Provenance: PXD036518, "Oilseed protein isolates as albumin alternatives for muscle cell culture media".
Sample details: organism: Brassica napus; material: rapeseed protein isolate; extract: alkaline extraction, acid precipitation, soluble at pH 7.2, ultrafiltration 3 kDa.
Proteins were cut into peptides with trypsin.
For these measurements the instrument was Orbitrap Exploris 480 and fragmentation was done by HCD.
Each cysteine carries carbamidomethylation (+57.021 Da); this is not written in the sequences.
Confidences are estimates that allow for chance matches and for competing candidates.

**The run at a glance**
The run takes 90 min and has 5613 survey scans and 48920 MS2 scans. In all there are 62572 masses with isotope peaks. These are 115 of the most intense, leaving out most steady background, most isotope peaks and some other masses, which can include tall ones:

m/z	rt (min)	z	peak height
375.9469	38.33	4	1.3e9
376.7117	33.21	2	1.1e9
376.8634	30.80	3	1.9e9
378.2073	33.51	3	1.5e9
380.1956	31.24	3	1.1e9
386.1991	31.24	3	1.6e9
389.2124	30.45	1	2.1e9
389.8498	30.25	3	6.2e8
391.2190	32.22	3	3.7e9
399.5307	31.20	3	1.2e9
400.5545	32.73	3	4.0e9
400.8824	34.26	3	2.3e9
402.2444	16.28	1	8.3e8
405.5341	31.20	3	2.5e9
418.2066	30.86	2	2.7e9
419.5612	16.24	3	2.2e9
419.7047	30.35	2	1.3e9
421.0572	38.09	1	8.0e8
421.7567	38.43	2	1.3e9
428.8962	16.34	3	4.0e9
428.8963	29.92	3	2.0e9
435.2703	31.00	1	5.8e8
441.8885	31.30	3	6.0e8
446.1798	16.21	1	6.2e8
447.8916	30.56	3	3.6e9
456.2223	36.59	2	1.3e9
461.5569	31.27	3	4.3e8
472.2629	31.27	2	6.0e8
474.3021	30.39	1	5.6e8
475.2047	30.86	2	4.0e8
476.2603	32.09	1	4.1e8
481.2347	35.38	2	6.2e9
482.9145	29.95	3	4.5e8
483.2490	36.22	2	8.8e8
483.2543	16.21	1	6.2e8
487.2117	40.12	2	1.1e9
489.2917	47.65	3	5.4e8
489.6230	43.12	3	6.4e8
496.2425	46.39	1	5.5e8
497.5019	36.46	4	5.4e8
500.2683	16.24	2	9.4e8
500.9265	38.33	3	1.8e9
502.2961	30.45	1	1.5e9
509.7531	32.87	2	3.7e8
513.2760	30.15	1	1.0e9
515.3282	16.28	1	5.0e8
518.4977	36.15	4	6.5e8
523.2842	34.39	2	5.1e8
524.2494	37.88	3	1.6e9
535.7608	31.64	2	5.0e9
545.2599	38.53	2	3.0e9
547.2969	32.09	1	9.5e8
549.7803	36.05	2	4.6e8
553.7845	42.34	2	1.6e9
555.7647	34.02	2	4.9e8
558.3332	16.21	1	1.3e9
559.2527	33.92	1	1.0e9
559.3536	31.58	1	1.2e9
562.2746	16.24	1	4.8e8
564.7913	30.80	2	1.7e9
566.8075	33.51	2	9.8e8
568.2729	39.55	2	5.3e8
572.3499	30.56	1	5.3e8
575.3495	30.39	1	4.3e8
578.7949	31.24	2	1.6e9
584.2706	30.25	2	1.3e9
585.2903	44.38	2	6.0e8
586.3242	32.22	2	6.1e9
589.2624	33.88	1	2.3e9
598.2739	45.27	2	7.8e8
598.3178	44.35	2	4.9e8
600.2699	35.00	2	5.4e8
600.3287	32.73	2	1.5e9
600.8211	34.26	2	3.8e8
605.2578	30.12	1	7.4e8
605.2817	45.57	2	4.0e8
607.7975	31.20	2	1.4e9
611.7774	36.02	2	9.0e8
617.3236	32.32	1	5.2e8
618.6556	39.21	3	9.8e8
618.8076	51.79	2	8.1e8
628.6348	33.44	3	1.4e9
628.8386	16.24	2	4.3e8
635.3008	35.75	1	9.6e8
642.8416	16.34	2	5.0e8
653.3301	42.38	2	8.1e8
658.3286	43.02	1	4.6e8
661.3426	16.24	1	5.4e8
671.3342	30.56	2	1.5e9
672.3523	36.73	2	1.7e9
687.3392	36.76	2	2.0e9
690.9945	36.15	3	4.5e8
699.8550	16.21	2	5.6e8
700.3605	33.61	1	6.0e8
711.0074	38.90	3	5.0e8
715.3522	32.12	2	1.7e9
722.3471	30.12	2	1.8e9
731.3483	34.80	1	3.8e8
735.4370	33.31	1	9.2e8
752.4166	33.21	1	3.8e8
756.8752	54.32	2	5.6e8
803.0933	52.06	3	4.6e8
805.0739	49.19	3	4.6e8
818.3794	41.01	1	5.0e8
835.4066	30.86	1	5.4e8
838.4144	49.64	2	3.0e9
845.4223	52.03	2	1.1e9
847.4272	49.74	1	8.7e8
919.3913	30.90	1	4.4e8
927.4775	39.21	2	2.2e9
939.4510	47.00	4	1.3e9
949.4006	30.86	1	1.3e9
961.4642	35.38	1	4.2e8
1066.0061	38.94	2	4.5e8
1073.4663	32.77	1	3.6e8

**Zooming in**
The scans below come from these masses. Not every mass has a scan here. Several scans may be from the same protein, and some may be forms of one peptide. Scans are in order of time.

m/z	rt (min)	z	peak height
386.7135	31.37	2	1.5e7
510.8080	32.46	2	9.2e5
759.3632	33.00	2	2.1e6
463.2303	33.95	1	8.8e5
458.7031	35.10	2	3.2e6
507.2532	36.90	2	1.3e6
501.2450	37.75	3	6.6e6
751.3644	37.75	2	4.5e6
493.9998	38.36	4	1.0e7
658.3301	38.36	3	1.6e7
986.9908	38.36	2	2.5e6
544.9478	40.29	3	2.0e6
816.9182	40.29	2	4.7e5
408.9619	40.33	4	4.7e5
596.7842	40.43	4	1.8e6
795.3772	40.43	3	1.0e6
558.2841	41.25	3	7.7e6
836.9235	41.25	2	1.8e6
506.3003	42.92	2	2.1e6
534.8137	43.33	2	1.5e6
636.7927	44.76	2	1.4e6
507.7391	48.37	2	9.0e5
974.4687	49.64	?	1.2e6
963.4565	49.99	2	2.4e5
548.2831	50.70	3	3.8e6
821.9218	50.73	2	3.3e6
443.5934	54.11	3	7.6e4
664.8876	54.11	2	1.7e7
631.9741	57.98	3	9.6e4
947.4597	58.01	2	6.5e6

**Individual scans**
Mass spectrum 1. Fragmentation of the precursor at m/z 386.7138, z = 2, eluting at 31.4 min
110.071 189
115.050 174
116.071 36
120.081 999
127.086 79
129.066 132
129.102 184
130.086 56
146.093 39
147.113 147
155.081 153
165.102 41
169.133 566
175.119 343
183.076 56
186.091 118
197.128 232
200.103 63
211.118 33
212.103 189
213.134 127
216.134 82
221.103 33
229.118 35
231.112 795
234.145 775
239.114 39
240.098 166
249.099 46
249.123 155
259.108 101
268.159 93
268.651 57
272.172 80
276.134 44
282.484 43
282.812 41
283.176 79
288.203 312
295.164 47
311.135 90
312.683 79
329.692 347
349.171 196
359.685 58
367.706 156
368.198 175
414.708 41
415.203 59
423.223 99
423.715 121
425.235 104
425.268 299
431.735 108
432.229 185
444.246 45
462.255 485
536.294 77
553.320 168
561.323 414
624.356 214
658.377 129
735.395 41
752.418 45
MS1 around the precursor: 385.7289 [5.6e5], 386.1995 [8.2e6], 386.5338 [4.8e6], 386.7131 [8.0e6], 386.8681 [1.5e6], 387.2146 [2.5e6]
Assignments:
mz,ion
147.113,y1
234.145,y2
349.171,y3
462.255,y4
561.323,y5
658.377,y6
329.692,y6^2+
115.050,b2
212.103,b3
129.102,y1-H2O
130.086,y1-NH3
216.134,y2-H2O
444.246,y4-H2O
Proposed peptides: {"GGPVLDSK": "99%"}
Protein: hypothetical protein (DARMORV10_A09P17870.1, A0A816NWJ7)

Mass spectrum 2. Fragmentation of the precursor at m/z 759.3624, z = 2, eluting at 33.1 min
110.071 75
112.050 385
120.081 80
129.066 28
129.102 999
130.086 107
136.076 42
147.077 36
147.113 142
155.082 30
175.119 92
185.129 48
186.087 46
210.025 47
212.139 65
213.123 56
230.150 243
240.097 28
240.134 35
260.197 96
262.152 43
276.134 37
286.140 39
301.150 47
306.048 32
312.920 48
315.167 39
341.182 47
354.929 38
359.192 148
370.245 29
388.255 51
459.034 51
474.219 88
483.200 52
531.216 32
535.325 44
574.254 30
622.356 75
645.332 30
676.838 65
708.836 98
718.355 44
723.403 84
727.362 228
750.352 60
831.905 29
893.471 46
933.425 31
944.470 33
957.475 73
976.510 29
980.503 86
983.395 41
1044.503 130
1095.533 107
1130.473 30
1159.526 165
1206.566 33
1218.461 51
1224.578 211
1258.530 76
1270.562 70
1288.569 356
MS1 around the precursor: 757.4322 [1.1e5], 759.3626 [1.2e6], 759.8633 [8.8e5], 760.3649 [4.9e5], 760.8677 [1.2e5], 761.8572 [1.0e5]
Assignments:
mz,ion
147.113,y1
260.197,y2
388.255,y3
535.325,y4
622.356,y5
723.403,y6
957.475,y8
1044.503,y9
1159.526,y10
1288.569,y11
708.836,y12^2+
230.150,b2
359.192,b3
474.219,b4
983.395,b9
1130.473,b10
1258.530,b11
129.102,y1-H2O
130.086,y1-NH3
370.245,y3-H2O
893.471,y8-CH4SO
980.503,y9-CH4SO
1095.533,y10-CH4SO
1224.578,y11-CH4SO
1270.562,y11-H2O
676.838,y12-CH4SO^2+
212.139,b2-H2O
213.123,b2-NH3
341.182,b3-H2O
483.200,b9-H2O^2+
727.362,precursor-CH4SO^2+
750.352,precursor-H2O^2+
276.134,internal-FQ
120.081,imm(F)
Proposed peptides: {"TKEDSSM(+15.99)TSFQIK": "99%"}
Protein: a variant or close relative of hypothetical protein (DARMORV10_A09P17870.1, A0A816NWJ7)

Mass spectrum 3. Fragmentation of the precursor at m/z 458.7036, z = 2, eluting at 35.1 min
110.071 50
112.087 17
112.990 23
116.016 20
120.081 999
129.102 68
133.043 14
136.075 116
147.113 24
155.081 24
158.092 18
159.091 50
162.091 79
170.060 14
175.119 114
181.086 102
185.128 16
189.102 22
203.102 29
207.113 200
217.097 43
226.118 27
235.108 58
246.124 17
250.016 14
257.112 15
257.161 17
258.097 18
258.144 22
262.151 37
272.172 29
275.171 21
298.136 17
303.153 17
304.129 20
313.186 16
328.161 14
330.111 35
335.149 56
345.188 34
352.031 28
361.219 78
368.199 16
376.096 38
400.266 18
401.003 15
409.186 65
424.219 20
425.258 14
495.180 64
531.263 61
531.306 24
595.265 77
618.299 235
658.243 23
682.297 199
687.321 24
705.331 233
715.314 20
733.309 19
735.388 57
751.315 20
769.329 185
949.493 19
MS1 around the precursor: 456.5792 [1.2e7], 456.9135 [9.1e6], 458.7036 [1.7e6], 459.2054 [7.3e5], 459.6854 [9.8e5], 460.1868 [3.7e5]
Assignments:
mz,ion
175.119,y1
262.151,y2
409.186,y3
595.265,y4
298.136,y4^2+
682.297,y5
769.329,y6
235.108,b2
158.092,y1-NH3
345.188,y3-CH4SO
531.263,y4-CH4SO
618.299,y5-CH4SO
705.331,y6-CH4SO
751.315,y6-H2O
217.097,b2-H2O
304.129,b3-H2O
207.113,a2
112.087,imm(R-NH3)
120.081,imm(F)
159.091,imm(W)
Proposed peptides: {"FSSWM(+15.99)SR": "98%"}
Protein: hypothetical protein (DARMORV10_A09P17870.1, A0A816NWJ7)

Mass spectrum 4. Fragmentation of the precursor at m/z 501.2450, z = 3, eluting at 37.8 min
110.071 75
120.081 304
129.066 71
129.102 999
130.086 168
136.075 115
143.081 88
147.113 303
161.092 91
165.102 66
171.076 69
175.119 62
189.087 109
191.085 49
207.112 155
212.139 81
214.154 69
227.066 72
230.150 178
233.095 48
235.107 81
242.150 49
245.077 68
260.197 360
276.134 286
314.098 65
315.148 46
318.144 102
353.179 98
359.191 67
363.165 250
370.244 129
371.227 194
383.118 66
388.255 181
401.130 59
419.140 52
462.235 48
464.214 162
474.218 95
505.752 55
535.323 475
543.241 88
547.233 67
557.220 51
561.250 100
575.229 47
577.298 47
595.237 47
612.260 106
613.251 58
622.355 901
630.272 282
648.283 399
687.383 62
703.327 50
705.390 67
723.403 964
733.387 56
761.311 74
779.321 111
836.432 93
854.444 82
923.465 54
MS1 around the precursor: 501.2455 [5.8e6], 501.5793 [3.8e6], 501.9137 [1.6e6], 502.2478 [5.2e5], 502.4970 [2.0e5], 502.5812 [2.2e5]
Against scan 2, this peptide measures about 16.00 Da lighter. Recurring here: scan 2's b3, b4, y1, y2, y3, y4, y5 and y6.
Assignments:
mz,ion
147.113,y1
260.197,y2
388.255,y3
535.323,y4
622.355,y5
723.403,y6
854.444,y7
230.150,b2
359.191,b3
474.218,b4
561.250,b5
648.283,b6
779.321,b7
129.102,y1-H2O
130.086,y1-NH3
370.244,y3-H2O
371.227,y3-NH3
705.390,y6-H2O
836.432,y7-H2O
923.465,y8-H2O
462.235,y8-H2O^2+
505.752,y9-H2O^2+
212.139,b2-H2O
543.241,b5-H2O
630.272,b6-H2O
761.311,b7-H2O
613.251,b11-NH3^2+
161.092,internal-TS-CO
171.076,internal-TS-H2O
189.087,internal-TS
207.112,internal-SF-CO
214.154,internal-QI-CO
227.066,internal-ED-H2O
233.095,internal-MT
235.107,internal-SF
242.150,internal-QI
245.077,internal-ED
276.134,internal-FQ
363.165,internal-SFQ
419.140,internal-EDSS
464.214,internal-TSFQ
120.081,imm(F)
Proposed peptides: {"TKEDSSMTSFQIK": "99%"}
Protein: a variant or close relative of hypothetical protein (DARMORV10_A09P17870.1, A0A816NWJ7)

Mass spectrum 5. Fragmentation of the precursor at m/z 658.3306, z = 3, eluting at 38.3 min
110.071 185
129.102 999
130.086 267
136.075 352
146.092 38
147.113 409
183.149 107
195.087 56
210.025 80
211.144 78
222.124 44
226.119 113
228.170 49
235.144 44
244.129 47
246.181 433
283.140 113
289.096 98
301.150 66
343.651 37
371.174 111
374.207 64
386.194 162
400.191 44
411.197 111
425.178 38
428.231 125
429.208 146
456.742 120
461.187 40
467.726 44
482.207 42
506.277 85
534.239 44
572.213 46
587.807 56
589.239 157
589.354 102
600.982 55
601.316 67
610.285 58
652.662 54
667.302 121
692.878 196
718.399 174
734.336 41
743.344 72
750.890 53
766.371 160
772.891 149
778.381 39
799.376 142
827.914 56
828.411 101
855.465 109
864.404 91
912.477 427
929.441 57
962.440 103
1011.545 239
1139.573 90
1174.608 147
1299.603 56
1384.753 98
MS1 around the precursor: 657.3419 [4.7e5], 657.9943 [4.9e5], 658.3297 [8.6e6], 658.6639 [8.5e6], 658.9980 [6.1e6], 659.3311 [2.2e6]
Assignments:
mz,ion
147.113,y1
246.181,y2
589.354,y5
718.399,y6
428.231,y7^2+
912.477,y8
456.742,y8^2+
1011.545,y9
506.277,y9^2+
1174.608,y10
587.807,y10^2+
1384.753,y12
692.878,y12^2+
772.891,y13^2+
600.982,y15^3+
301.150,b3
429.208,b4
589.239,b5
343.651,b6^2+
799.376,b7
400.191,b7^2+
962.440,b8
743.344,b13^2+
864.404,b15^2+
129.102,y1-H2O
130.086,y1-NH3
228.170,y2-H2O
827.914,y14-H2O^2+
828.411,y14-NH3^2+
283.140,b3-H2O
411.197,b4-H2O
572.213,b5-NH3
734.336,b13-H2O^2+
183.149,internal-PL-CO
195.087,internal-GH
211.144,internal-PL
244.129,internal-DK
289.096,internal-QC
371.174,internal-CPL
374.207,internal-PLY
425.178,internal-GHET
534.239,internal-CPLY
110.071,imm(H)
136.075,imm(Y)
601.316,y15^3+ isotope
Proposed peptides: {"GDKQCPLYVGHETLEVK": "99%"}
Protein: hypothetical protein (DARMORV10_A09P17870.1, A0A816NWJ7)

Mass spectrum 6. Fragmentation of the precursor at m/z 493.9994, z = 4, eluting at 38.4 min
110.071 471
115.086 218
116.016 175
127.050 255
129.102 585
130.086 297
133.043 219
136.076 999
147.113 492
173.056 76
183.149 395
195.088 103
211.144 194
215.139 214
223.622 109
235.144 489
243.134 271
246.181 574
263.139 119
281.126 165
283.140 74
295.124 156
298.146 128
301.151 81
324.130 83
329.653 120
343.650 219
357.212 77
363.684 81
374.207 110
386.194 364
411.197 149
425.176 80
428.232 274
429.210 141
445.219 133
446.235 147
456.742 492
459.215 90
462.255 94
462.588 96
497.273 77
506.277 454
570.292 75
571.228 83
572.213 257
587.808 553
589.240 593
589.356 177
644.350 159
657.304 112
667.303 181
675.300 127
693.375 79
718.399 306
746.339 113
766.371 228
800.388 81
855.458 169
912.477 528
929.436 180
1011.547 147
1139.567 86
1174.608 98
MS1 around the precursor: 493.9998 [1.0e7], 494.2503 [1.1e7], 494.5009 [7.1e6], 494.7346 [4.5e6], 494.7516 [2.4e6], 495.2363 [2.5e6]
The same neutral mass as scan 5, in a different charge state and at about the same time. The peaks in common include scan 5's y6, y7^2+, y8, y8^2+, y9, y9^2+, y10 and y10^2+.
Assignments:
mz,ion
147.113,y1
246.181,y2
589.356,y5
718.399,y6
855.458,y7
428.232,y7^2+
912.477,y8
456.742,y8^2+
1011.547,y9
506.277,y9^2+
1174.608,y10
587.808,y10^2+
644.350,y11^2+
462.255,y12^3+
173.056,b2
301.151,b3
429.210,b4
589.240,b5
295.124,b5^2+
343.650,b6^2+
129.102,y1-H2O
130.086,y1-NH3
357.212,y3-H2O
497.273,y9-H2O^2+
283.140,b3-H2O
411.197,b4-H2O
571.228,b5-H2O
572.213,b5-NH3
183.149,internal-PL-CO
195.088,internal-GH
211.144,internal-PL
215.139,internal-TL
235.144,internal-YV-CO
243.134,internal-LE
263.139,internal-YV
324.130,internal-GHE
374.207,internal-PLY
425.176,internal-GHET
110.071,imm(H)
133.043,imm(C(cam))
136.076,imm(Y)
462.588,y12^3+ isotope
Proposed peptides: {"GDKQCPLYVGHETLEVK": "99%"}
Protein: hypothetical protein (DARMORV10_A09P17870.1, A0A816NWJ7)

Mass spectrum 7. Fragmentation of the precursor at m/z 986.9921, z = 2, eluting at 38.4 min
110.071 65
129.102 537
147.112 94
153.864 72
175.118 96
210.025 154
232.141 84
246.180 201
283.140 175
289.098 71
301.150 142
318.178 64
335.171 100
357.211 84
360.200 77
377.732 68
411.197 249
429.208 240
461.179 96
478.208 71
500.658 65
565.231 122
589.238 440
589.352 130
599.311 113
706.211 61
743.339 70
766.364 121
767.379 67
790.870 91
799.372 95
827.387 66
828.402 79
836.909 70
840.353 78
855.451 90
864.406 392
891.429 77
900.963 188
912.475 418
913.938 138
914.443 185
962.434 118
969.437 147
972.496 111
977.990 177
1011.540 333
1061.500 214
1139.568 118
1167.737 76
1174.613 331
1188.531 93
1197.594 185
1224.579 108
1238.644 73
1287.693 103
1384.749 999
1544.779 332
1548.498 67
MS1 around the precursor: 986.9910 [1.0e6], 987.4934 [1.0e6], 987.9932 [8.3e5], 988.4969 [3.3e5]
Same neutral mass as scan 5, at another charge and at about the same time. Shared peaks include scan 5's b15^2+, y1, y2, y5, y8, y9, y10 and y12.
Assignments:
mz,ion
147.112,y1
246.180,y2
589.352,y5
855.451,y7
912.475,y8
1011.540,y9
1174.613,y10
1287.693,y11
1384.749,y12
1544.779,y13
836.909,y14^2+
900.963,y15^2+
301.150,b3
429.208,b4
589.238,b5
799.372,b7
962.434,b8
1061.500,b9
743.339,b13^2+
864.406,b15^2+
913.938,b16^2+
129.102,y1-H2O
357.211,y3-H2O
828.402,y14-NH3^2+
283.140,b3-H2O
411.197,b4-H2O
790.870,b14-H2O^2+
977.990,precursor-H2O^2+
289.098,internal-QC
110.071,imm(H)
914.443,b16^2+ isotope
Proposed peptides: {"GDKQCPLYVGHETLEVK": "99%"}
Protein: hypothetical protein (DARMORV10_A09P17870.1, A0A816NWJ7)

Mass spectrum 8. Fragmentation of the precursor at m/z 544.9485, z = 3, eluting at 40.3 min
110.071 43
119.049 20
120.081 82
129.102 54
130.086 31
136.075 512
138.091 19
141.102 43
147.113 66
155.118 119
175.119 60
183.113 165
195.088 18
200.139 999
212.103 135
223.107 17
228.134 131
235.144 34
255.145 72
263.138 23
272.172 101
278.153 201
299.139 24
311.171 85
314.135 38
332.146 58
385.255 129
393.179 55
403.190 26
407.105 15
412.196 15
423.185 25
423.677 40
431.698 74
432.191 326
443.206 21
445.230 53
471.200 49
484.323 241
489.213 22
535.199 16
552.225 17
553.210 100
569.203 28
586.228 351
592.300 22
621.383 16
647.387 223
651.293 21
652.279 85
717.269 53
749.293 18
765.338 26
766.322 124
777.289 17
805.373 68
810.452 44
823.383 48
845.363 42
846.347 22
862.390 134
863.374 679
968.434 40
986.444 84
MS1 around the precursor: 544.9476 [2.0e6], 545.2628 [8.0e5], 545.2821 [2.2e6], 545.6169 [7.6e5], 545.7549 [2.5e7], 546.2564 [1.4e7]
Assignments:
mz,ion
175.119,y1
272.172,y2
385.255,y3
484.323,y4
647.387,y5
810.452,y6
195.088,b2
332.146,b3
445.230,b4
592.300,b5
823.383,b8
412.196,b8^2+
986.444,b9
255.145,y2-NH3
314.135,b3-H2O
805.373,b8-H2O
403.190,b8-H2O^2+
968.434,b9-H2O
110.071,imm(H)
120.081,imm(F)
136.075,imm(Y)
Proposed peptides: {"GHHIFSGSYYVIPR": "99%"}
Protein: hypothetical protein (DARMORV10_A09P17870.1, A0A816NWJ7)

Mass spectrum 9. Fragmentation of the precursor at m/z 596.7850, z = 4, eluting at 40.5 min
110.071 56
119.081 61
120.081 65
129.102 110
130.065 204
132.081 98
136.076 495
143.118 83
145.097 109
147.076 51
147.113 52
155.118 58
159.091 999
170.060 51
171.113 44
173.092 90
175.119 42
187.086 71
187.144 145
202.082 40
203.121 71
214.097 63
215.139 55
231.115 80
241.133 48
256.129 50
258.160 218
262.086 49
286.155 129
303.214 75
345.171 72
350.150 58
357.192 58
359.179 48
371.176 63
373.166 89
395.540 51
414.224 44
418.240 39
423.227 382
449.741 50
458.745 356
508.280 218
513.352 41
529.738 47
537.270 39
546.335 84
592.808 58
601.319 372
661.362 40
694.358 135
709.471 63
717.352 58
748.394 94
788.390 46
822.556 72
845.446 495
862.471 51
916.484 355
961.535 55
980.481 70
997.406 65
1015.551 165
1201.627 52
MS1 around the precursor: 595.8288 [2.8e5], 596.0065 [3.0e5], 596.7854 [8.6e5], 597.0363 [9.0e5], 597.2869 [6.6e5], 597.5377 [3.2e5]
Assignments:
mz,ion
147.113,y1
303.214,y2
418.240,y3
546.335,y4
661.362,y5
748.394,y6
845.446,y7
423.227,y7^2+
916.484,y8
458.745,y8^2+
1015.551,y9
508.280,y9^2+
1201.627,y10
601.319,y10^2+
694.358,y11^2+
173.092,b2
997.406,b9
129.102,y1-H2O
414.224,y7-H2O^2+
449.741,y8-H2O^2+
592.808,y10-NH3^2+
256.129,b3-H2O
145.097,a2
143.118,internal-VA-CO
171.113,internal-VA
202.082,internal-SN
258.160,internal-WV-CO
262.086,internal-TC
286.155,internal-WV
345.171,internal-WW-CO
350.150,internal-YW
357.192,internal-WVA
373.166,internal-WW
136.076,imm(Y)
159.091,imm(W)
Proposed peptides: {"ATTCAQSNYWWVAPSDKDRK": "99%"}
Protein: a variant or close relative of hypothetical protein (DARMORV10_A09P17870.1, A0A816NWJ7)

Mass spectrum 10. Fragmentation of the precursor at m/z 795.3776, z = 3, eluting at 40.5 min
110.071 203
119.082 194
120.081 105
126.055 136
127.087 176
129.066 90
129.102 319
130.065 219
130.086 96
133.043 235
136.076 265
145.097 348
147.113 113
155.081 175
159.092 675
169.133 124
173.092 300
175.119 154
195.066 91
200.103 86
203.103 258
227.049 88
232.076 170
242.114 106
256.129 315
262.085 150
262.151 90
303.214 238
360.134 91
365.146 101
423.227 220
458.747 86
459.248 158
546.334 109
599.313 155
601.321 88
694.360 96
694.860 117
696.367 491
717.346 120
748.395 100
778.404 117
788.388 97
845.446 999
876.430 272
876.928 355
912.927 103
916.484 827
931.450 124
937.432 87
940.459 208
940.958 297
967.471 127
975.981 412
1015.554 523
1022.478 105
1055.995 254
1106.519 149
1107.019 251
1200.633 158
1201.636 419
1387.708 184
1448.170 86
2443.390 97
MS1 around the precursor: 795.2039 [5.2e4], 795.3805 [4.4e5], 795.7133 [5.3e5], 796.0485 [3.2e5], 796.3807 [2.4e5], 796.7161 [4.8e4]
Same neutral mass as scan 9, at another charge and at about the same time. The peaks in common include scan 9's y7, y7^2+, y8, y8^2+, y9, y10, y10^2+ and y11^2+.
Assignments:
mz,ion
147.113,y1
303.214,y2
546.334,y4
748.395,y6
845.446,y7
423.227,y7^2+
916.484,y8
458.747,y8^2+
1015.554,y9
1201.636,y10
601.321,y10^2+
1387.708,y11
694.360,y11^2+
876.430,y14^2+
940.459,y15^2+
975.981,y16^2+
1055.995,y17^2+
1106.519,y18^2+
173.092,b2
129.102,y1-H2O
130.086,y1-NH3
931.450,y15-H2O^2+
967.471,y16-NH3^2+
155.081,b2-H2O
256.129,b3-H2O
145.097,a2
200.103,internal-AQ
203.103,internal-TT
232.076,internal-CA
262.085,internal-TC
360.134,internal-CAQ
365.146,internal-SNY
133.043,imm(C(cam))
136.076,imm(Y)
159.092,imm(W)
694.860,y11^2+ isotope
876.928,y14^2+ isotope
940.958,y15^2+ isotope
1107.019,y18^2+ isotope
Proposed peptides: {"ATTCAQSNYWWVAPSDKDRK": "99%"}
Protein: a variant or close relative of hypothetical protein (DARMORV10_A09P17870.1, A0A816NWJ7)

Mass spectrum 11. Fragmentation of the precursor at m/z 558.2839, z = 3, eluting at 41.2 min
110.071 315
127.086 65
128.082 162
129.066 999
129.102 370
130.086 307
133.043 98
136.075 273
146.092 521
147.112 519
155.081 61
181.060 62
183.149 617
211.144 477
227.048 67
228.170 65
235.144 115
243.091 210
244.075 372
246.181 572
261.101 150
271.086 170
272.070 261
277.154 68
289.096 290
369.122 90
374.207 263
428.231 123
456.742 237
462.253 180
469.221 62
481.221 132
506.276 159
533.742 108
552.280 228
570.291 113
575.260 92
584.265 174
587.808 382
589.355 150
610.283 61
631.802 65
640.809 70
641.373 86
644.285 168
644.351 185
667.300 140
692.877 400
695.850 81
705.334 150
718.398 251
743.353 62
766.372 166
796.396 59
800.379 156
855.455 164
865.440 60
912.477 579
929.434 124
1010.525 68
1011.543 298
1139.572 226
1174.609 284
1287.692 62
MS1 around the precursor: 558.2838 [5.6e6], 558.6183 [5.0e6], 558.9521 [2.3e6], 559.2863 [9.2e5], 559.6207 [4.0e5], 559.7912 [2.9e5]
Compared with scan 6, the neutral mass is about 300.14 Da lighter. Recurring here: that scan's y8, y8^2+, y9, y9^2+, y10, y10^2+, y11^2+ and y12^3+. Moved by the same mass: that scan's b5 to 289.096 (b2 here).
Assignments:
mz,ion
147.112,y1
246.181,y2
589.355,y5
718.398,y6
855.455,y7
428.231,y7^2+
912.477,y8
456.742,y8^2+
1011.543,y9
506.276,y9^2+
1174.609,y10
587.808,y10^2+
1287.692,y11
644.351,y11^2+
692.877,y12^2+
462.253,y12^3+
289.096,b2
129.102,y1-H2O
130.086,y1-NH3
228.170,y2-H2O
271.086,b2-H2O
272.070,b2-NH3
369.122,b3-NH3
481.221,b4-H2O
644.285,b5-H2O
743.353,b6-H2O
800.379,b7-H2O
469.221,b8-H2O^2+
533.742,b9-H2O^2+
584.265,b10-H2O^2+
640.809,b11-H2O^2+
705.334,b12-H2O^2+
261.101,a2
552.280,precursor-H2O^3+
183.149,internal-PL-CO
211.144,internal-PL
277.154,internal-LY
374.207,internal-PLY
110.071,imm(H)
133.043,imm(C(cam))
136.075,imm(Y)
Proposed peptides: {"QCPLYVGHETLEVK": "99%"}
Protein: hypothetical protein (DARMORV10_A09P17870.1, A0A816NWJ7)

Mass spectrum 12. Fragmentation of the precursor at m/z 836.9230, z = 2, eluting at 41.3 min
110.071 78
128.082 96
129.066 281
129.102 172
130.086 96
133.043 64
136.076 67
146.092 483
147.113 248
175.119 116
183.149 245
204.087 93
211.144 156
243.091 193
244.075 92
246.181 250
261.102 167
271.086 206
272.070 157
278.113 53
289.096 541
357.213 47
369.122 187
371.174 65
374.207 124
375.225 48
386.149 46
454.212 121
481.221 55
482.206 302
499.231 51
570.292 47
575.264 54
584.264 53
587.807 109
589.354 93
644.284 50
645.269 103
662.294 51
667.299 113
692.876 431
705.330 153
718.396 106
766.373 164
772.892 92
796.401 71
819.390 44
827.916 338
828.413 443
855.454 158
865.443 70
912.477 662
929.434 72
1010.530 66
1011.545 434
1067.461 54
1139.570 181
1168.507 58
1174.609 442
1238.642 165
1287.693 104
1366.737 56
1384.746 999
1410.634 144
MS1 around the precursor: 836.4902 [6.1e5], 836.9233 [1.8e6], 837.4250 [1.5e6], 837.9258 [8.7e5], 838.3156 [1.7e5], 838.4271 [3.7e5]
The same neutral mass as scan 11, in a different charge state and at about the same time. Recurring here: that scan's y6, y7, y8, y9, y10, y10^2+, y11 and y12^2+.
Assignments:
mz,ion
147.113,y1
246.181,y2
375.225,y3
589.354,y5
718.396,y6
855.454,y7
912.477,y8
1011.545,y9
1174.609,y10
587.807,y10^2+
1287.693,y11
1384.746,y12
692.876,y12^2+
772.892,y13^2+
289.096,b2
386.149,b3
499.231,b4
662.294,b5
129.102,y1-H2O
130.086,y1-NH3
357.213,y3-H2O
1366.737,y12-H2O
271.086,b2-H2O
272.070,b2-NH3
369.122,b3-NH3
481.221,b4-H2O
482.206,b4-NH3
644.284,b5-H2O
645.269,b5-NH3
1067.461,b9-NH3
1168.507,b10-NH3
584.264,b10-H2O^2+
1410.634,b12-NH3
705.330,b12-H2O^2+
261.102,a2
827.916,precursor-H2O^2+
828.413,precursor-NH3^2+
183.149,internal-PL-CO
211.144,internal-PL
371.174,internal-CPL
374.207,internal-PLY
110.071,imm(H)
133.043,imm(C(cam))
136.076,imm(Y)
Proposed peptides: {"QCPLYVGHETLEVK": "99%"}
Protein: hypothetical protein (DARMORV10_A09P17870.1, A0A816NWJ7)

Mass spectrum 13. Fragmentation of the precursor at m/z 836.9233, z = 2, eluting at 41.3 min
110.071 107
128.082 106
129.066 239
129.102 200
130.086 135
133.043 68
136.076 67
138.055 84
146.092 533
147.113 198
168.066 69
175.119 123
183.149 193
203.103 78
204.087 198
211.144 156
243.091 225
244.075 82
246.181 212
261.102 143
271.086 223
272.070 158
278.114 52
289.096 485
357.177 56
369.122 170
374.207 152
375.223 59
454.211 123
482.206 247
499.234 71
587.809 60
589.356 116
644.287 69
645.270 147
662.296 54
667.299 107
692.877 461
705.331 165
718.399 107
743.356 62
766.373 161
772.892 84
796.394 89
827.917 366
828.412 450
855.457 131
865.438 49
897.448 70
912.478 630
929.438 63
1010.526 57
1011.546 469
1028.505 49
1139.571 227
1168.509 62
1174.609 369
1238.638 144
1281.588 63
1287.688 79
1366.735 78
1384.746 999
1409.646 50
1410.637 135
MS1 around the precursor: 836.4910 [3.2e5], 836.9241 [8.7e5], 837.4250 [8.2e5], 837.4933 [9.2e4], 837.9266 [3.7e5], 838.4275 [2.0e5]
Same precursor as scan 12 and at about the same time. Recurring here: that scan's y8, y9, y10, y10^2+, y11, y12, y12^2+ and y13^2+.
Assignments:
mz,ion
147.113,y1
246.181,y2
375.223,y3
589.356,y5
718.399,y6
855.457,y7
912.478,y8
1011.546,y9
1174.609,y10
587.809,y10^2+
1287.688,y11
1384.746,y12
692.877,y12^2+
772.892,y13^2+
289.096,b2
499.234,b4
662.296,b5
129.102,y1-H2O
130.086,y1-NH3
1366.735,y12-H2O
271.086,b2-H2O
272.070,b2-NH3
369.122,b3-NH3
482.206,b4-NH3
644.287,b5-H2O
645.270,b5-NH3
743.356,b6-H2O
1168.509,b10-NH3
1281.588,b11-NH3
1409.646,b12-H2O
1410.637,b12-NH3
705.331,b12-H2O^2+
261.102,a2
827.917,precursor-H2O^2+
828.412,precursor-NH3^2+
183.149,internal-PL-CO
211.144,internal-PL
374.207,internal-PLY
110.071,imm(H)
133.043,imm(C(cam))
136.076,imm(Y)
Proposed peptides: {"QCPLYVGHETLEVK": "99%"}
Protein: hypothetical protein (DARMORV10_A09P17870.1, A0A816NWJ7)

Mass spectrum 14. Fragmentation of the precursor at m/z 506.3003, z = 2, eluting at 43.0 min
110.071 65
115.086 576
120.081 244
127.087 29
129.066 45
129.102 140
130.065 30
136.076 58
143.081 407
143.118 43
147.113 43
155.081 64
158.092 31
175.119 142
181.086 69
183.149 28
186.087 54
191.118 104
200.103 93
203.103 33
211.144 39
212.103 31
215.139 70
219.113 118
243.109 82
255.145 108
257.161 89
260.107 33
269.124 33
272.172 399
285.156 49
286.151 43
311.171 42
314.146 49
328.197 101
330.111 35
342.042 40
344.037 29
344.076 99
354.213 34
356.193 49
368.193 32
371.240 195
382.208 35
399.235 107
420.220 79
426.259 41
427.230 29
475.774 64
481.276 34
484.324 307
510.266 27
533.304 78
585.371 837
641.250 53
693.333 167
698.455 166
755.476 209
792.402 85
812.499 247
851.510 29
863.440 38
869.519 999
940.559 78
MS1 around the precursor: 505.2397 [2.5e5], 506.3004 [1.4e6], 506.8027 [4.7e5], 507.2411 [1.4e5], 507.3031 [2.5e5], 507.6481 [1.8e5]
Assignments:
mz,ion
175.119,y1
272.172,y2
371.240,y3
484.324,y4
585.371,y5
698.455,y6
755.476,y7
812.499,y8
869.519,y9
940.559,y10
143.081,b2
200.103,b3
314.146,b5
427.230,b6
158.092,y1-NH3
255.145,y2-NH3
354.213,y3-NH3
851.510,y9-H2O
426.259,y9-H2O^2+
510.266,b7-H2O
115.086,a2
286.151,a5
399.235,a6
129.066,internal-AG
186.087,internal-AGG
215.139,internal-LT
243.109,internal-AGGG
285.156,internal-GGGL
Proposed peptides: {"AAGGGLTLVPR": "99%"}
Protein: hypothetical protein (DARMORV10_A09P17870.1, A0A816NWJ7)

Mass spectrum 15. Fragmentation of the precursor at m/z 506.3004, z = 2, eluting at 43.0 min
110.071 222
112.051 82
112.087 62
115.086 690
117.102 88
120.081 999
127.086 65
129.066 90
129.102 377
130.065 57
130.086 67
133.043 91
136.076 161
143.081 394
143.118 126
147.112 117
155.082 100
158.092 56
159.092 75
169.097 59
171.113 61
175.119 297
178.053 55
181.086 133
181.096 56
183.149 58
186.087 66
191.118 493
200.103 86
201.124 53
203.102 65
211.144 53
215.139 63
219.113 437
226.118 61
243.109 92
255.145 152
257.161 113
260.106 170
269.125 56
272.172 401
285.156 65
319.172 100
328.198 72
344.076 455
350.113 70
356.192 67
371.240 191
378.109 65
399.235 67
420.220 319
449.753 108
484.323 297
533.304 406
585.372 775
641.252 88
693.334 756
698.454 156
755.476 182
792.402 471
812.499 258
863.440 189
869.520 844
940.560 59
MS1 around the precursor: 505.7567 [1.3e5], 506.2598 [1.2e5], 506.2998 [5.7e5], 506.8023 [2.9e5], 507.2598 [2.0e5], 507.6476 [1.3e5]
Same precursor as scan 14 and at about the same time. Shared peaks include scan 14's y3, y4, y5, y6, y7, y8, y9 and y10.
Assignments:
mz,ion
175.119,y1
272.172,y2
371.240,y3
484.323,y4
585.372,y5
698.454,y6
755.476,y7
812.499,y8
869.520,y9
940.560,y10
143.081,b2
200.103,b3
158.092,y1-NH3
255.145,y2-NH3
115.086,a2
186.087,internal-AGG
243.109,internal-AGGG
285.156,internal-GGGL
112.087,imm(R-NH3)
Proposed peptides: {"AAGGGLTLVPR": "99%"}
Protein: hypothetical protein (DARMORV10_A09P17870.1, A0A816NWJ7)

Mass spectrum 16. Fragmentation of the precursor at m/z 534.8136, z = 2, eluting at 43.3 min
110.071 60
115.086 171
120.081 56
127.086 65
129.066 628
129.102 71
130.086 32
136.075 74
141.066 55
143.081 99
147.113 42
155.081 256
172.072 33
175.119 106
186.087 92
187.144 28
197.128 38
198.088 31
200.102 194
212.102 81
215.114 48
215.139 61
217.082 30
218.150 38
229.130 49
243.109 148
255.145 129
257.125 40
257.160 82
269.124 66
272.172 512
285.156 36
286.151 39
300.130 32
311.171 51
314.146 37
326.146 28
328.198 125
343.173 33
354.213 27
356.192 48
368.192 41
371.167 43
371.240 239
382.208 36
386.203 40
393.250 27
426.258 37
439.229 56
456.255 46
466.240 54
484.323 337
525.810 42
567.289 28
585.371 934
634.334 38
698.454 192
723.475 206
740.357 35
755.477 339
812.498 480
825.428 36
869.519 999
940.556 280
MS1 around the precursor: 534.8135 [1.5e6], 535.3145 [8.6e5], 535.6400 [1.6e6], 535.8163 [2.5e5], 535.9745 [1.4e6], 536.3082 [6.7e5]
Against scan 15, this peptide measures about 57.03 Da heavier. Shared peaks include scan 15's y3, y4, y5, y6, y7, y8, y9 and y10. Shifted by that mass: scan 15's b2 to 200.102 (b3 here), b3 to 257.125 (b4 here).
Assignments:
mz,ion
175.119,y1
272.172,y2
371.240,y3
484.323,y4
585.371,y5
698.454,y6
755.477,y7
812.498,y8
869.519,y9
940.556,y10
129.066,b2
200.102,b3
257.125,b4
314.146,b5
371.167,b6
255.145,y2-NH3
354.213,y3-NH3
426.258,y9-H2O^2+
466.240,b7-H2O
567.289,b8-H2O
229.130,a4
286.151,a5
343.173,a6
525.810,precursor-H2O^2+
115.086,internal-AA-CO
143.081,internal-AA
172.072,internal-GGG
186.087,internal-AGG
187.144,internal-LT-CO
197.128,internal-VP
215.139,internal-LT
243.109,internal-AGGG
285.156,internal-GGGL
Proposed peptides: {"GAAGGGLTLVPR": "99%"}
Protein: hypothetical protein (DARMORV10_A09P17870.1, A0A816NWJ7)

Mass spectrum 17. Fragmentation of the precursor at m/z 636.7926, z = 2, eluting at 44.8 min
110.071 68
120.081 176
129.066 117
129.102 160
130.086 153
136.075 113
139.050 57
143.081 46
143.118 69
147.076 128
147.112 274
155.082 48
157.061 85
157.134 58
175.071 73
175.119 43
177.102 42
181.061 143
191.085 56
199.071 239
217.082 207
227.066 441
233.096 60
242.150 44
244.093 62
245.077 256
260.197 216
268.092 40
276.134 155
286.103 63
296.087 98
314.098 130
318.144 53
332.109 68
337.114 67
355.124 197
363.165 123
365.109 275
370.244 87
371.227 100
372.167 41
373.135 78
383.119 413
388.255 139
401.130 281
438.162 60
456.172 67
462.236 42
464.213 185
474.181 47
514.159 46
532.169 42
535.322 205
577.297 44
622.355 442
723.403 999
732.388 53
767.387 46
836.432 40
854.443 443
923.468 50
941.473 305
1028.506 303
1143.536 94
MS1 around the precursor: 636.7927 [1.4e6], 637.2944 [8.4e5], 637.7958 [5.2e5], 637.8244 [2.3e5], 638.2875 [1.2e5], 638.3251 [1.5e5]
Compared with scan 4, this peptide measures about 229.14 Da lighter. Recurring here: scan 4's y1, y2, y3, y4, y5, y6 and y7. Moved by the same mass: scan 4's b4 to 245.077 (b2 here), b5 to 332.109 (b3 here).
Assignments:
mz,ion
147.112,y1
260.197,y2
388.255,y3
535.322,y4
622.355,y5
723.403,y6
854.443,y7
941.473,y8
1028.506,y9
1143.536,y10
245.077,b2
332.109,b3
129.102,y1-H2O
130.086,y1-NH3
370.244,y3-H2O
371.227,y3-NH3
836.432,y7-H2O
923.468,y8-H2O
462.236,y8-H2O^2+
227.066,b2-H2O
314.098,b3-H2O
401.130,b4-H2O
532.169,b5-H2O
217.082,a2
147.076,internal-SS-CO
157.061,internal-SS-H2O
175.071,internal-SS
233.096,internal-MT
242.150,internal-QI
276.134,internal-FQ
363.165,internal-SFQ
464.213,internal-TSFQ
120.081,imm(F)
Proposed peptides: {"EDSSMTSFQIK": "99%"}
Protein: a variant or close relative of hypothetical protein (DARMORV10_A09P17870.1, A0A816NWJ7)

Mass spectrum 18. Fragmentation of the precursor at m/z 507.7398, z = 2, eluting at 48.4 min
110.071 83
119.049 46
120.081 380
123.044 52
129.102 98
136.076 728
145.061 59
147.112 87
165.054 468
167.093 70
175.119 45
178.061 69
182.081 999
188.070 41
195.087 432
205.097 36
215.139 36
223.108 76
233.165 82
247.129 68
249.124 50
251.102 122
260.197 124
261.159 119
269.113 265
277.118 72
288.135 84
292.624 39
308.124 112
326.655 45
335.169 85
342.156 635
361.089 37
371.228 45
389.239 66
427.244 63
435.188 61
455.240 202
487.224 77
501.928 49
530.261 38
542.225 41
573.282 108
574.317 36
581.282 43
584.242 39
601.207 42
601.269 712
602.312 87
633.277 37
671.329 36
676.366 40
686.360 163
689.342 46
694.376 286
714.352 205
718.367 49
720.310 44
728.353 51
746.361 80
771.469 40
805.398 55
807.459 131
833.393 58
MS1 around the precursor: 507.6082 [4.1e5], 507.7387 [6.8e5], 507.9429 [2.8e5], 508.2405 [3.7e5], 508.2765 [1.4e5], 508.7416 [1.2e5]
Assignments:
mz,ion
182.081,y1
269.113,y2
195.087,b2
342.156,b3
455.240,b4
602.312,b5
689.342,b6
746.361,b7
833.393,b8
251.102,y2-H2O
308.124,y3-H2O
542.225,y5-H2O
671.329,b6-H2O
728.353,b7-H2O
167.093,a2
427.244,a4
574.317,a5
718.367,a7
805.398,a8
145.061,internal-SG
233.165,internal-FI-CO
261.159,internal-FI
110.071,imm(H)
120.081,imm(F)
136.076,imm(Y)
Proposed peptides: {"GHFIFSGSY": "99%"}
Protein: a variant or close relative of hypothetical protein (DARMORV10_A09P17870.1, A0A816NWJ7)

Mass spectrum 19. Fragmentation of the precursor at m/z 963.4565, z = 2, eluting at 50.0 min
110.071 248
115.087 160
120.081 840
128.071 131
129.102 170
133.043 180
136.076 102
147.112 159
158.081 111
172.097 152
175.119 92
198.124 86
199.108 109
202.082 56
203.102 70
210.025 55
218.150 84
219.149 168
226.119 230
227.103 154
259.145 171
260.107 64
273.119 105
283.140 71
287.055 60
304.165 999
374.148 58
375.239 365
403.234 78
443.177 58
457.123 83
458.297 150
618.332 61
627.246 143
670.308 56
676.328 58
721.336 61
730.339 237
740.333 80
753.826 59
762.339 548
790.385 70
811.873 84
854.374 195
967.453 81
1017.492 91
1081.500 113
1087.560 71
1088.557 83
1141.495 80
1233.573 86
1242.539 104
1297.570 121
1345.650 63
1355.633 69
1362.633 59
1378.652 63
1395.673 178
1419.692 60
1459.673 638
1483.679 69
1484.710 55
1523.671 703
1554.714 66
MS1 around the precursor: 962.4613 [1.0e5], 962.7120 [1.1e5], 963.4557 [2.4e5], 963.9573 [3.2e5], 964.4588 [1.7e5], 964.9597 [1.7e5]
Assignments:
mz,ion
147.112,y1
218.150,y2
627.246,y5
740.333,y6
854.374,y7
967.453,y8
1081.500,y9
1297.570,y11
1523.671,y13
762.339,y13^2+
811.873,y14^2+
304.165,b3
403.234,b4
753.826,y13-NH3^2+
129.102,a2
375.239,a4
199.108,internal-PE-CO
227.103,internal-PE
443.177,internal-PESE
670.308,internal-PESENL
120.081,imm(F)
Proposed peptides: {"VGFVPESENLNIMM(+31.99)DAK": "55%", "VGFVPESENLNIM(+31.99)MDAK": "35%"}
Positional isomers that this scan does not fully resolve.
Protein: hypothetical protein (DARMORV10_A09P17870.1, A0A816NWJ7)

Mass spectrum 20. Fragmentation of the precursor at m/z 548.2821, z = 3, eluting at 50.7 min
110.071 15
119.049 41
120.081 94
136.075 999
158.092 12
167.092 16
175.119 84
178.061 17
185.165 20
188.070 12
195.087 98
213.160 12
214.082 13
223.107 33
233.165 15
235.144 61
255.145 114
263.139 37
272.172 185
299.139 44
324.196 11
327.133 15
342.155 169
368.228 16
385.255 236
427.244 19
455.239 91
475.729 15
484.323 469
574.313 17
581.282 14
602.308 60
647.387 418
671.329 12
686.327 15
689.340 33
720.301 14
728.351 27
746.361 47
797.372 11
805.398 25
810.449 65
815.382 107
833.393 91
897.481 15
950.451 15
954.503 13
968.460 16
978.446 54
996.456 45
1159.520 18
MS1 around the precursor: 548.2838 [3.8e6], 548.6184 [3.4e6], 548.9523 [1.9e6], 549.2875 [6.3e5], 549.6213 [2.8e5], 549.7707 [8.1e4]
Relative to scan 18, this peptide measures about 628.36 Da heavier. Shared peaks include scan 18's b2, b3, b4, b5, b6, b7 and b8. Shifted by that mass: scan 18's y1 to 810.449 (y6 here), y2 to 897.481 (y7 here).
Assignments:
mz,ion
175.119,y1
272.172,y2
385.255,y3
484.323,y4
647.387,y5
324.196,y5^2+
810.449,y6
897.481,y7
954.503,y8
195.087,b2
342.155,b3
455.239,b4
602.308,b5
689.340,b6
746.361,b7
833.393,b8
996.456,b9
1159.520,b10
158.092,y1-NH3
255.145,y2-NH3
368.228,y3-NH3
671.329,b6-H2O
728.351,b7-H2O
815.382,b8-H2O
978.446,b9-H2O
167.092,a2
427.244,a4
574.313,a5
805.398,a8
968.460,a9
185.165,internal-VI-CO
213.160,internal-VI
235.144,internal-YV-CO
263.139,internal-YV
299.139,internal-YY-CO
327.133,internal-YY
110.071,imm(H)
120.081,imm(F)
136.075,imm(Y)
Proposed peptides: {"GHFIFSGSYYVIPR": "99%"}
Protein: a variant or close relative of hypothetical protein (DARMORV10_A09P17870.1, A0A816NWJ7)

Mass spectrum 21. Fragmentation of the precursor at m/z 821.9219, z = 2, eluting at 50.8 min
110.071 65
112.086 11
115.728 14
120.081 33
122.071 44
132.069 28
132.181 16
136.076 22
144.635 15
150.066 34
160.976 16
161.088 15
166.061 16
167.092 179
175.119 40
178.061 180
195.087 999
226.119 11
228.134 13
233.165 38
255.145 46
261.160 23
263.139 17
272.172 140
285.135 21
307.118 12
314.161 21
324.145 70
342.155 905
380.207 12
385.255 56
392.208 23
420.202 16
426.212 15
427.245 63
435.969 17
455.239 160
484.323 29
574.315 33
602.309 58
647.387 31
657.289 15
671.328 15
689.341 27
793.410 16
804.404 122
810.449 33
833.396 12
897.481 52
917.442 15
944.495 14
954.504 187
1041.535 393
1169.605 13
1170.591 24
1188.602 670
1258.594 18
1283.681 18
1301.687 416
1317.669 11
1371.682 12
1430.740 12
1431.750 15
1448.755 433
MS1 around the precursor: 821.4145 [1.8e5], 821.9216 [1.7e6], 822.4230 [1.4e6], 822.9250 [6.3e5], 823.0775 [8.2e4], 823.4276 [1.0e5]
Same neutral mass as scan 20, at another charge and at about the same time. The peaks in common include scan 20's y1, y2, y3, y4, y5, y6, y7 and y8.
Assignments:
mz,ion
175.119,y1
272.172,y2
385.255,y3
484.323,y4
647.387,y5
810.449,y6
897.481,y7
954.504,y8
1041.535,y9
1188.602,y10
1301.687,y11
1448.755,y12
793.410,y13^2+
195.087,b2
342.155,b3
455.239,b4
602.309,b5
689.341,b6
833.396,b8
1258.594,b11
1371.682,b12
255.145,y2-NH3
1170.591,y10-H2O
1283.681,y11-H2O
1430.740,y12-H2O
324.145,b3-H2O
671.328,b6-H2O
167.092,a2
314.161,a3
427.245,a4
574.315,a5
233.165,internal-FI-CO
261.160,internal-FI
263.139,internal-YV
285.135,internal-HF
110.071,imm(H)
112.086,imm(R-NH3)
120.081,imm(F)
136.076,imm(Y)
1431.750,y12-H2O isotope
Proposed peptides: {"GHFIFSGSYYVIPR": "99%"}
Protein: a variant or close relative of hypothetical protein (DARMORV10_A09P17870.1, A0A816NWJ7)

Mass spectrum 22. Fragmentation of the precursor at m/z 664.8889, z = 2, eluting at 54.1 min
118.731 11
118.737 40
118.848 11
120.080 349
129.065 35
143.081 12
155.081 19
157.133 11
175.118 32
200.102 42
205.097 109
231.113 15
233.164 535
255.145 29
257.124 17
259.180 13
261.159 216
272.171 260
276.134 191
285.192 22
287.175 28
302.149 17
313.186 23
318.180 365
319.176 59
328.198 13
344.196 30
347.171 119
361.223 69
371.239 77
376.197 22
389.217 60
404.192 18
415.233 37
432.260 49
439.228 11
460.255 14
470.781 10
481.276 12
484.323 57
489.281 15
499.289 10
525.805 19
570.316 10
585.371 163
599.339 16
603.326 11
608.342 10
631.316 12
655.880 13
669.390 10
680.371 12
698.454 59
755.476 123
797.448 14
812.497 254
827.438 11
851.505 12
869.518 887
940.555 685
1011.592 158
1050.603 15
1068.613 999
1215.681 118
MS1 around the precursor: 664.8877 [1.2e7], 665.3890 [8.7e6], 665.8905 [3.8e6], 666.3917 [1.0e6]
Against scan 16, this peptide measures about 260.15 Da heavier. Recurring here: that scan's y3, y4, y5, y6, y7, y8, y9 and y10. Moved by the same mass: scan 16's b2 to 389.217 (b4 here), b3 to 460.255 (b5 here), b6 to 631.316 (b8 here).
Assignments:
mz,ion
175.118,y1
272.171,y2
371.239,y3
484.323,y4
585.371,y5
698.454,y6
755.476,y7
812.497,y8
869.518,y9
940.555,y10
470.781,y10^2+
1011.592,y11
1068.613,y12
1215.681,y13
608.342,y13^2+
261.159,b2
318.180,b3
389.217,b4
460.255,b5
631.316,b8
255.145,y2-NH3
851.505,y9-H2O
1050.603,y12-H2O
525.805,y12-H2O^2+
599.339,y13-H2O^2+
827.438,b10-H2O
233.164,a2
361.223,a4
432.260,a5
603.326,a8
655.880,precursor-H2O^2+
129.065,internal-GA
143.081,internal-AA
200.102,internal-GAA
205.097,internal-FG
257.124,internal-GAAG
276.134,internal-FGA
347.171,internal-FGAA
120.080,imm(F)
Proposed peptides: {"IFGAAGGGLTLVPR": "99%"}
Protein: hypothetical protein (DARMORV10_A09P17870.1, A0A816NWJ7)

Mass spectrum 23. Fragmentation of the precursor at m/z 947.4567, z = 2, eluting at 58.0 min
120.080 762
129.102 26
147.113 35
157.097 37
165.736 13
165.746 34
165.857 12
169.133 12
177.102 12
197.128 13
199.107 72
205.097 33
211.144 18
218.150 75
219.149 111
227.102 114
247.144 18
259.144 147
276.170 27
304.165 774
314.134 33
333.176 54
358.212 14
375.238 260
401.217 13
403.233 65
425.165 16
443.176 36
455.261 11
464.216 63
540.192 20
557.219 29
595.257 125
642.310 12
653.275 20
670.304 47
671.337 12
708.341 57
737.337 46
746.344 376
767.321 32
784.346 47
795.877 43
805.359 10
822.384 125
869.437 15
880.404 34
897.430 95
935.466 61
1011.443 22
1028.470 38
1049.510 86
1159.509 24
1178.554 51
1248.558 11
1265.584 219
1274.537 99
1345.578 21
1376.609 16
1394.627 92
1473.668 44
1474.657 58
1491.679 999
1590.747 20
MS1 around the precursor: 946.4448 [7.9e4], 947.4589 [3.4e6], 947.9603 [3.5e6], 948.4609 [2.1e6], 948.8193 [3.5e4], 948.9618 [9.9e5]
Assignments:
mz,ion
147.113,y1
218.150,y2
333.176,y3
464.216,y4
595.257,y5
708.341,y6
822.384,y7
935.466,y8
1049.510,y9
1178.554,y10
1265.584,y11
1394.627,y12
1491.679,y13
746.344,y13^2+
1590.747,y14
795.877,y14^2+
157.097,b2
304.165,b3
403.233,b4
805.359,y7-NH3
1248.558,y11-NH3
1376.609,y12-H2O
1473.668,y13-H2O
1474.657,y13-NH3
737.337,y13-H2O^2+
129.102,a2
276.170,a3
375.238,a4
169.133,internal-VP-CO
177.102,internal-GF-CO
197.128,internal-VP
199.107,internal-PE-CO
205.097,internal-GF
219.149,internal-FV-CO
227.102,internal-PE
247.144,internal-FV
314.134,internal-PES
401.217,internal-GFVP
443.176,internal-PESE
455.261,internal-NLNI
557.219,internal-PESEN
670.304,internal-PESENL
120.080,imm(F)
Proposed peptides: {"VGFVPESENLNIMMDAK": "99%"}
Protein: hypothetical protein (DARMORV10_A09P17870.1, A0A816NWJ7)

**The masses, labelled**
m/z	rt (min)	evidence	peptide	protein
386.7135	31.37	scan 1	GGPVLDSK	hypothetical protein (A0A816NWJ7)
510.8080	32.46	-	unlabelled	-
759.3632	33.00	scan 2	TKEDSSM(+15.99)TSFQIK	a variant or close relative of hypothetical protein (A0A816NWJ7)
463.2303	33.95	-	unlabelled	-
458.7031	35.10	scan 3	FSSWM(+15.99)SR	hypothetical protein (A0A816NWJ7)
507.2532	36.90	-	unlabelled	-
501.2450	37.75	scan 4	TKEDSSMTSFQIK	a variant or close relative of hypothetical protein (A0A816NWJ7)
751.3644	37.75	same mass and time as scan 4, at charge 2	TKEDSSMTSFQIK	a variant or close relative of hypothetical protein (A0A816NWJ7)
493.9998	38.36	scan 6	GDKQCPLYVGHETLEVK	hypothetical protein (A0A816NWJ7)
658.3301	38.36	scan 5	GDKQCPLYVGHETLEVK	hypothetical protein (A0A816NWJ7)
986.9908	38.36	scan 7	GDKQCPLYVGHETLEVK	hypothetical protein (A0A816NWJ7)
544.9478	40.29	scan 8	GHHIFSGSYYVIPR	hypothetical protein (A0A816NWJ7)
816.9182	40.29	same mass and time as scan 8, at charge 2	GHHIFSGSYYVIPR	hypothetical protein (A0A816NWJ7)
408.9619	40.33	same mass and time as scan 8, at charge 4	GHHIFSGSYYVIPR	hypothetical protein (A0A816NWJ7)
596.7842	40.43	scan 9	ATTCAQSNYWWVAPSDKDRK	a variant or close relative of hypothetical protein (A0A816NWJ7)
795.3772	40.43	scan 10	ATTCAQSNYWWVAPSDKDRK	a variant or close relative of hypothetical protein (A0A816NWJ7)
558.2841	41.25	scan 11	QCPLYVGHETLEVK	hypothetical protein (A0A816NWJ7)
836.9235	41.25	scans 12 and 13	QCPLYVGHETLEVK	hypothetical protein (A0A816NWJ7)
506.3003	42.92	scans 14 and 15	AAGGGLTLVPR	hypothetical protein (A0A816NWJ7)
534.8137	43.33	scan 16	GAAGGGLTLVPR	hypothetical protein (A0A816NWJ7)
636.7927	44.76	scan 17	EDSSMTSFQIK	a variant or close relative of hypothetical protein (A0A816NWJ7)
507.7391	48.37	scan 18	GHFIFSGSY	a variant or close relative of hypothetical protein (A0A816NWJ7)
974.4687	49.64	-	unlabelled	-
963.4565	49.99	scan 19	VGFVPESENLNIMM(+31.99)DAK (site uncertain)	hypothetical protein (A0A816NWJ7)
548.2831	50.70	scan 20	GHFIFSGSYYVIPR	a variant or close relative of hypothetical protein (A0A816NWJ7)
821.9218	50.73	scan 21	GHFIFSGSYYVIPR	a variant or close relative of hypothetical protein (A0A816NWJ7)
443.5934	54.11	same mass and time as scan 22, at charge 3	IFGAAGGGLTLVPR	hypothetical protein (A0A816NWJ7)
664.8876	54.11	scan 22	IFGAAGGGLTLVPR	hypothetical protein (A0A816NWJ7)
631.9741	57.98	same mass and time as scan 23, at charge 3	VGFVPESENLNIMMDAK	hypothetical protein (A0A816NWJ7)
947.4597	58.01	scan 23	VGFVPESENLNIMMDAK	hypothetical protein (A0A816NWJ7)

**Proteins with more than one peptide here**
- Scans 1, 2, 3, 4, 5, 6, 7, 8, 9, 10, 11, 12, 13, 14, 15, 16, 17, 18, 19, 20, 21, 22 and 23: 14 peptides of hypothetical protein (DARMORV10_A09P17870.1, A0A816NWJ7) or of its close relatives.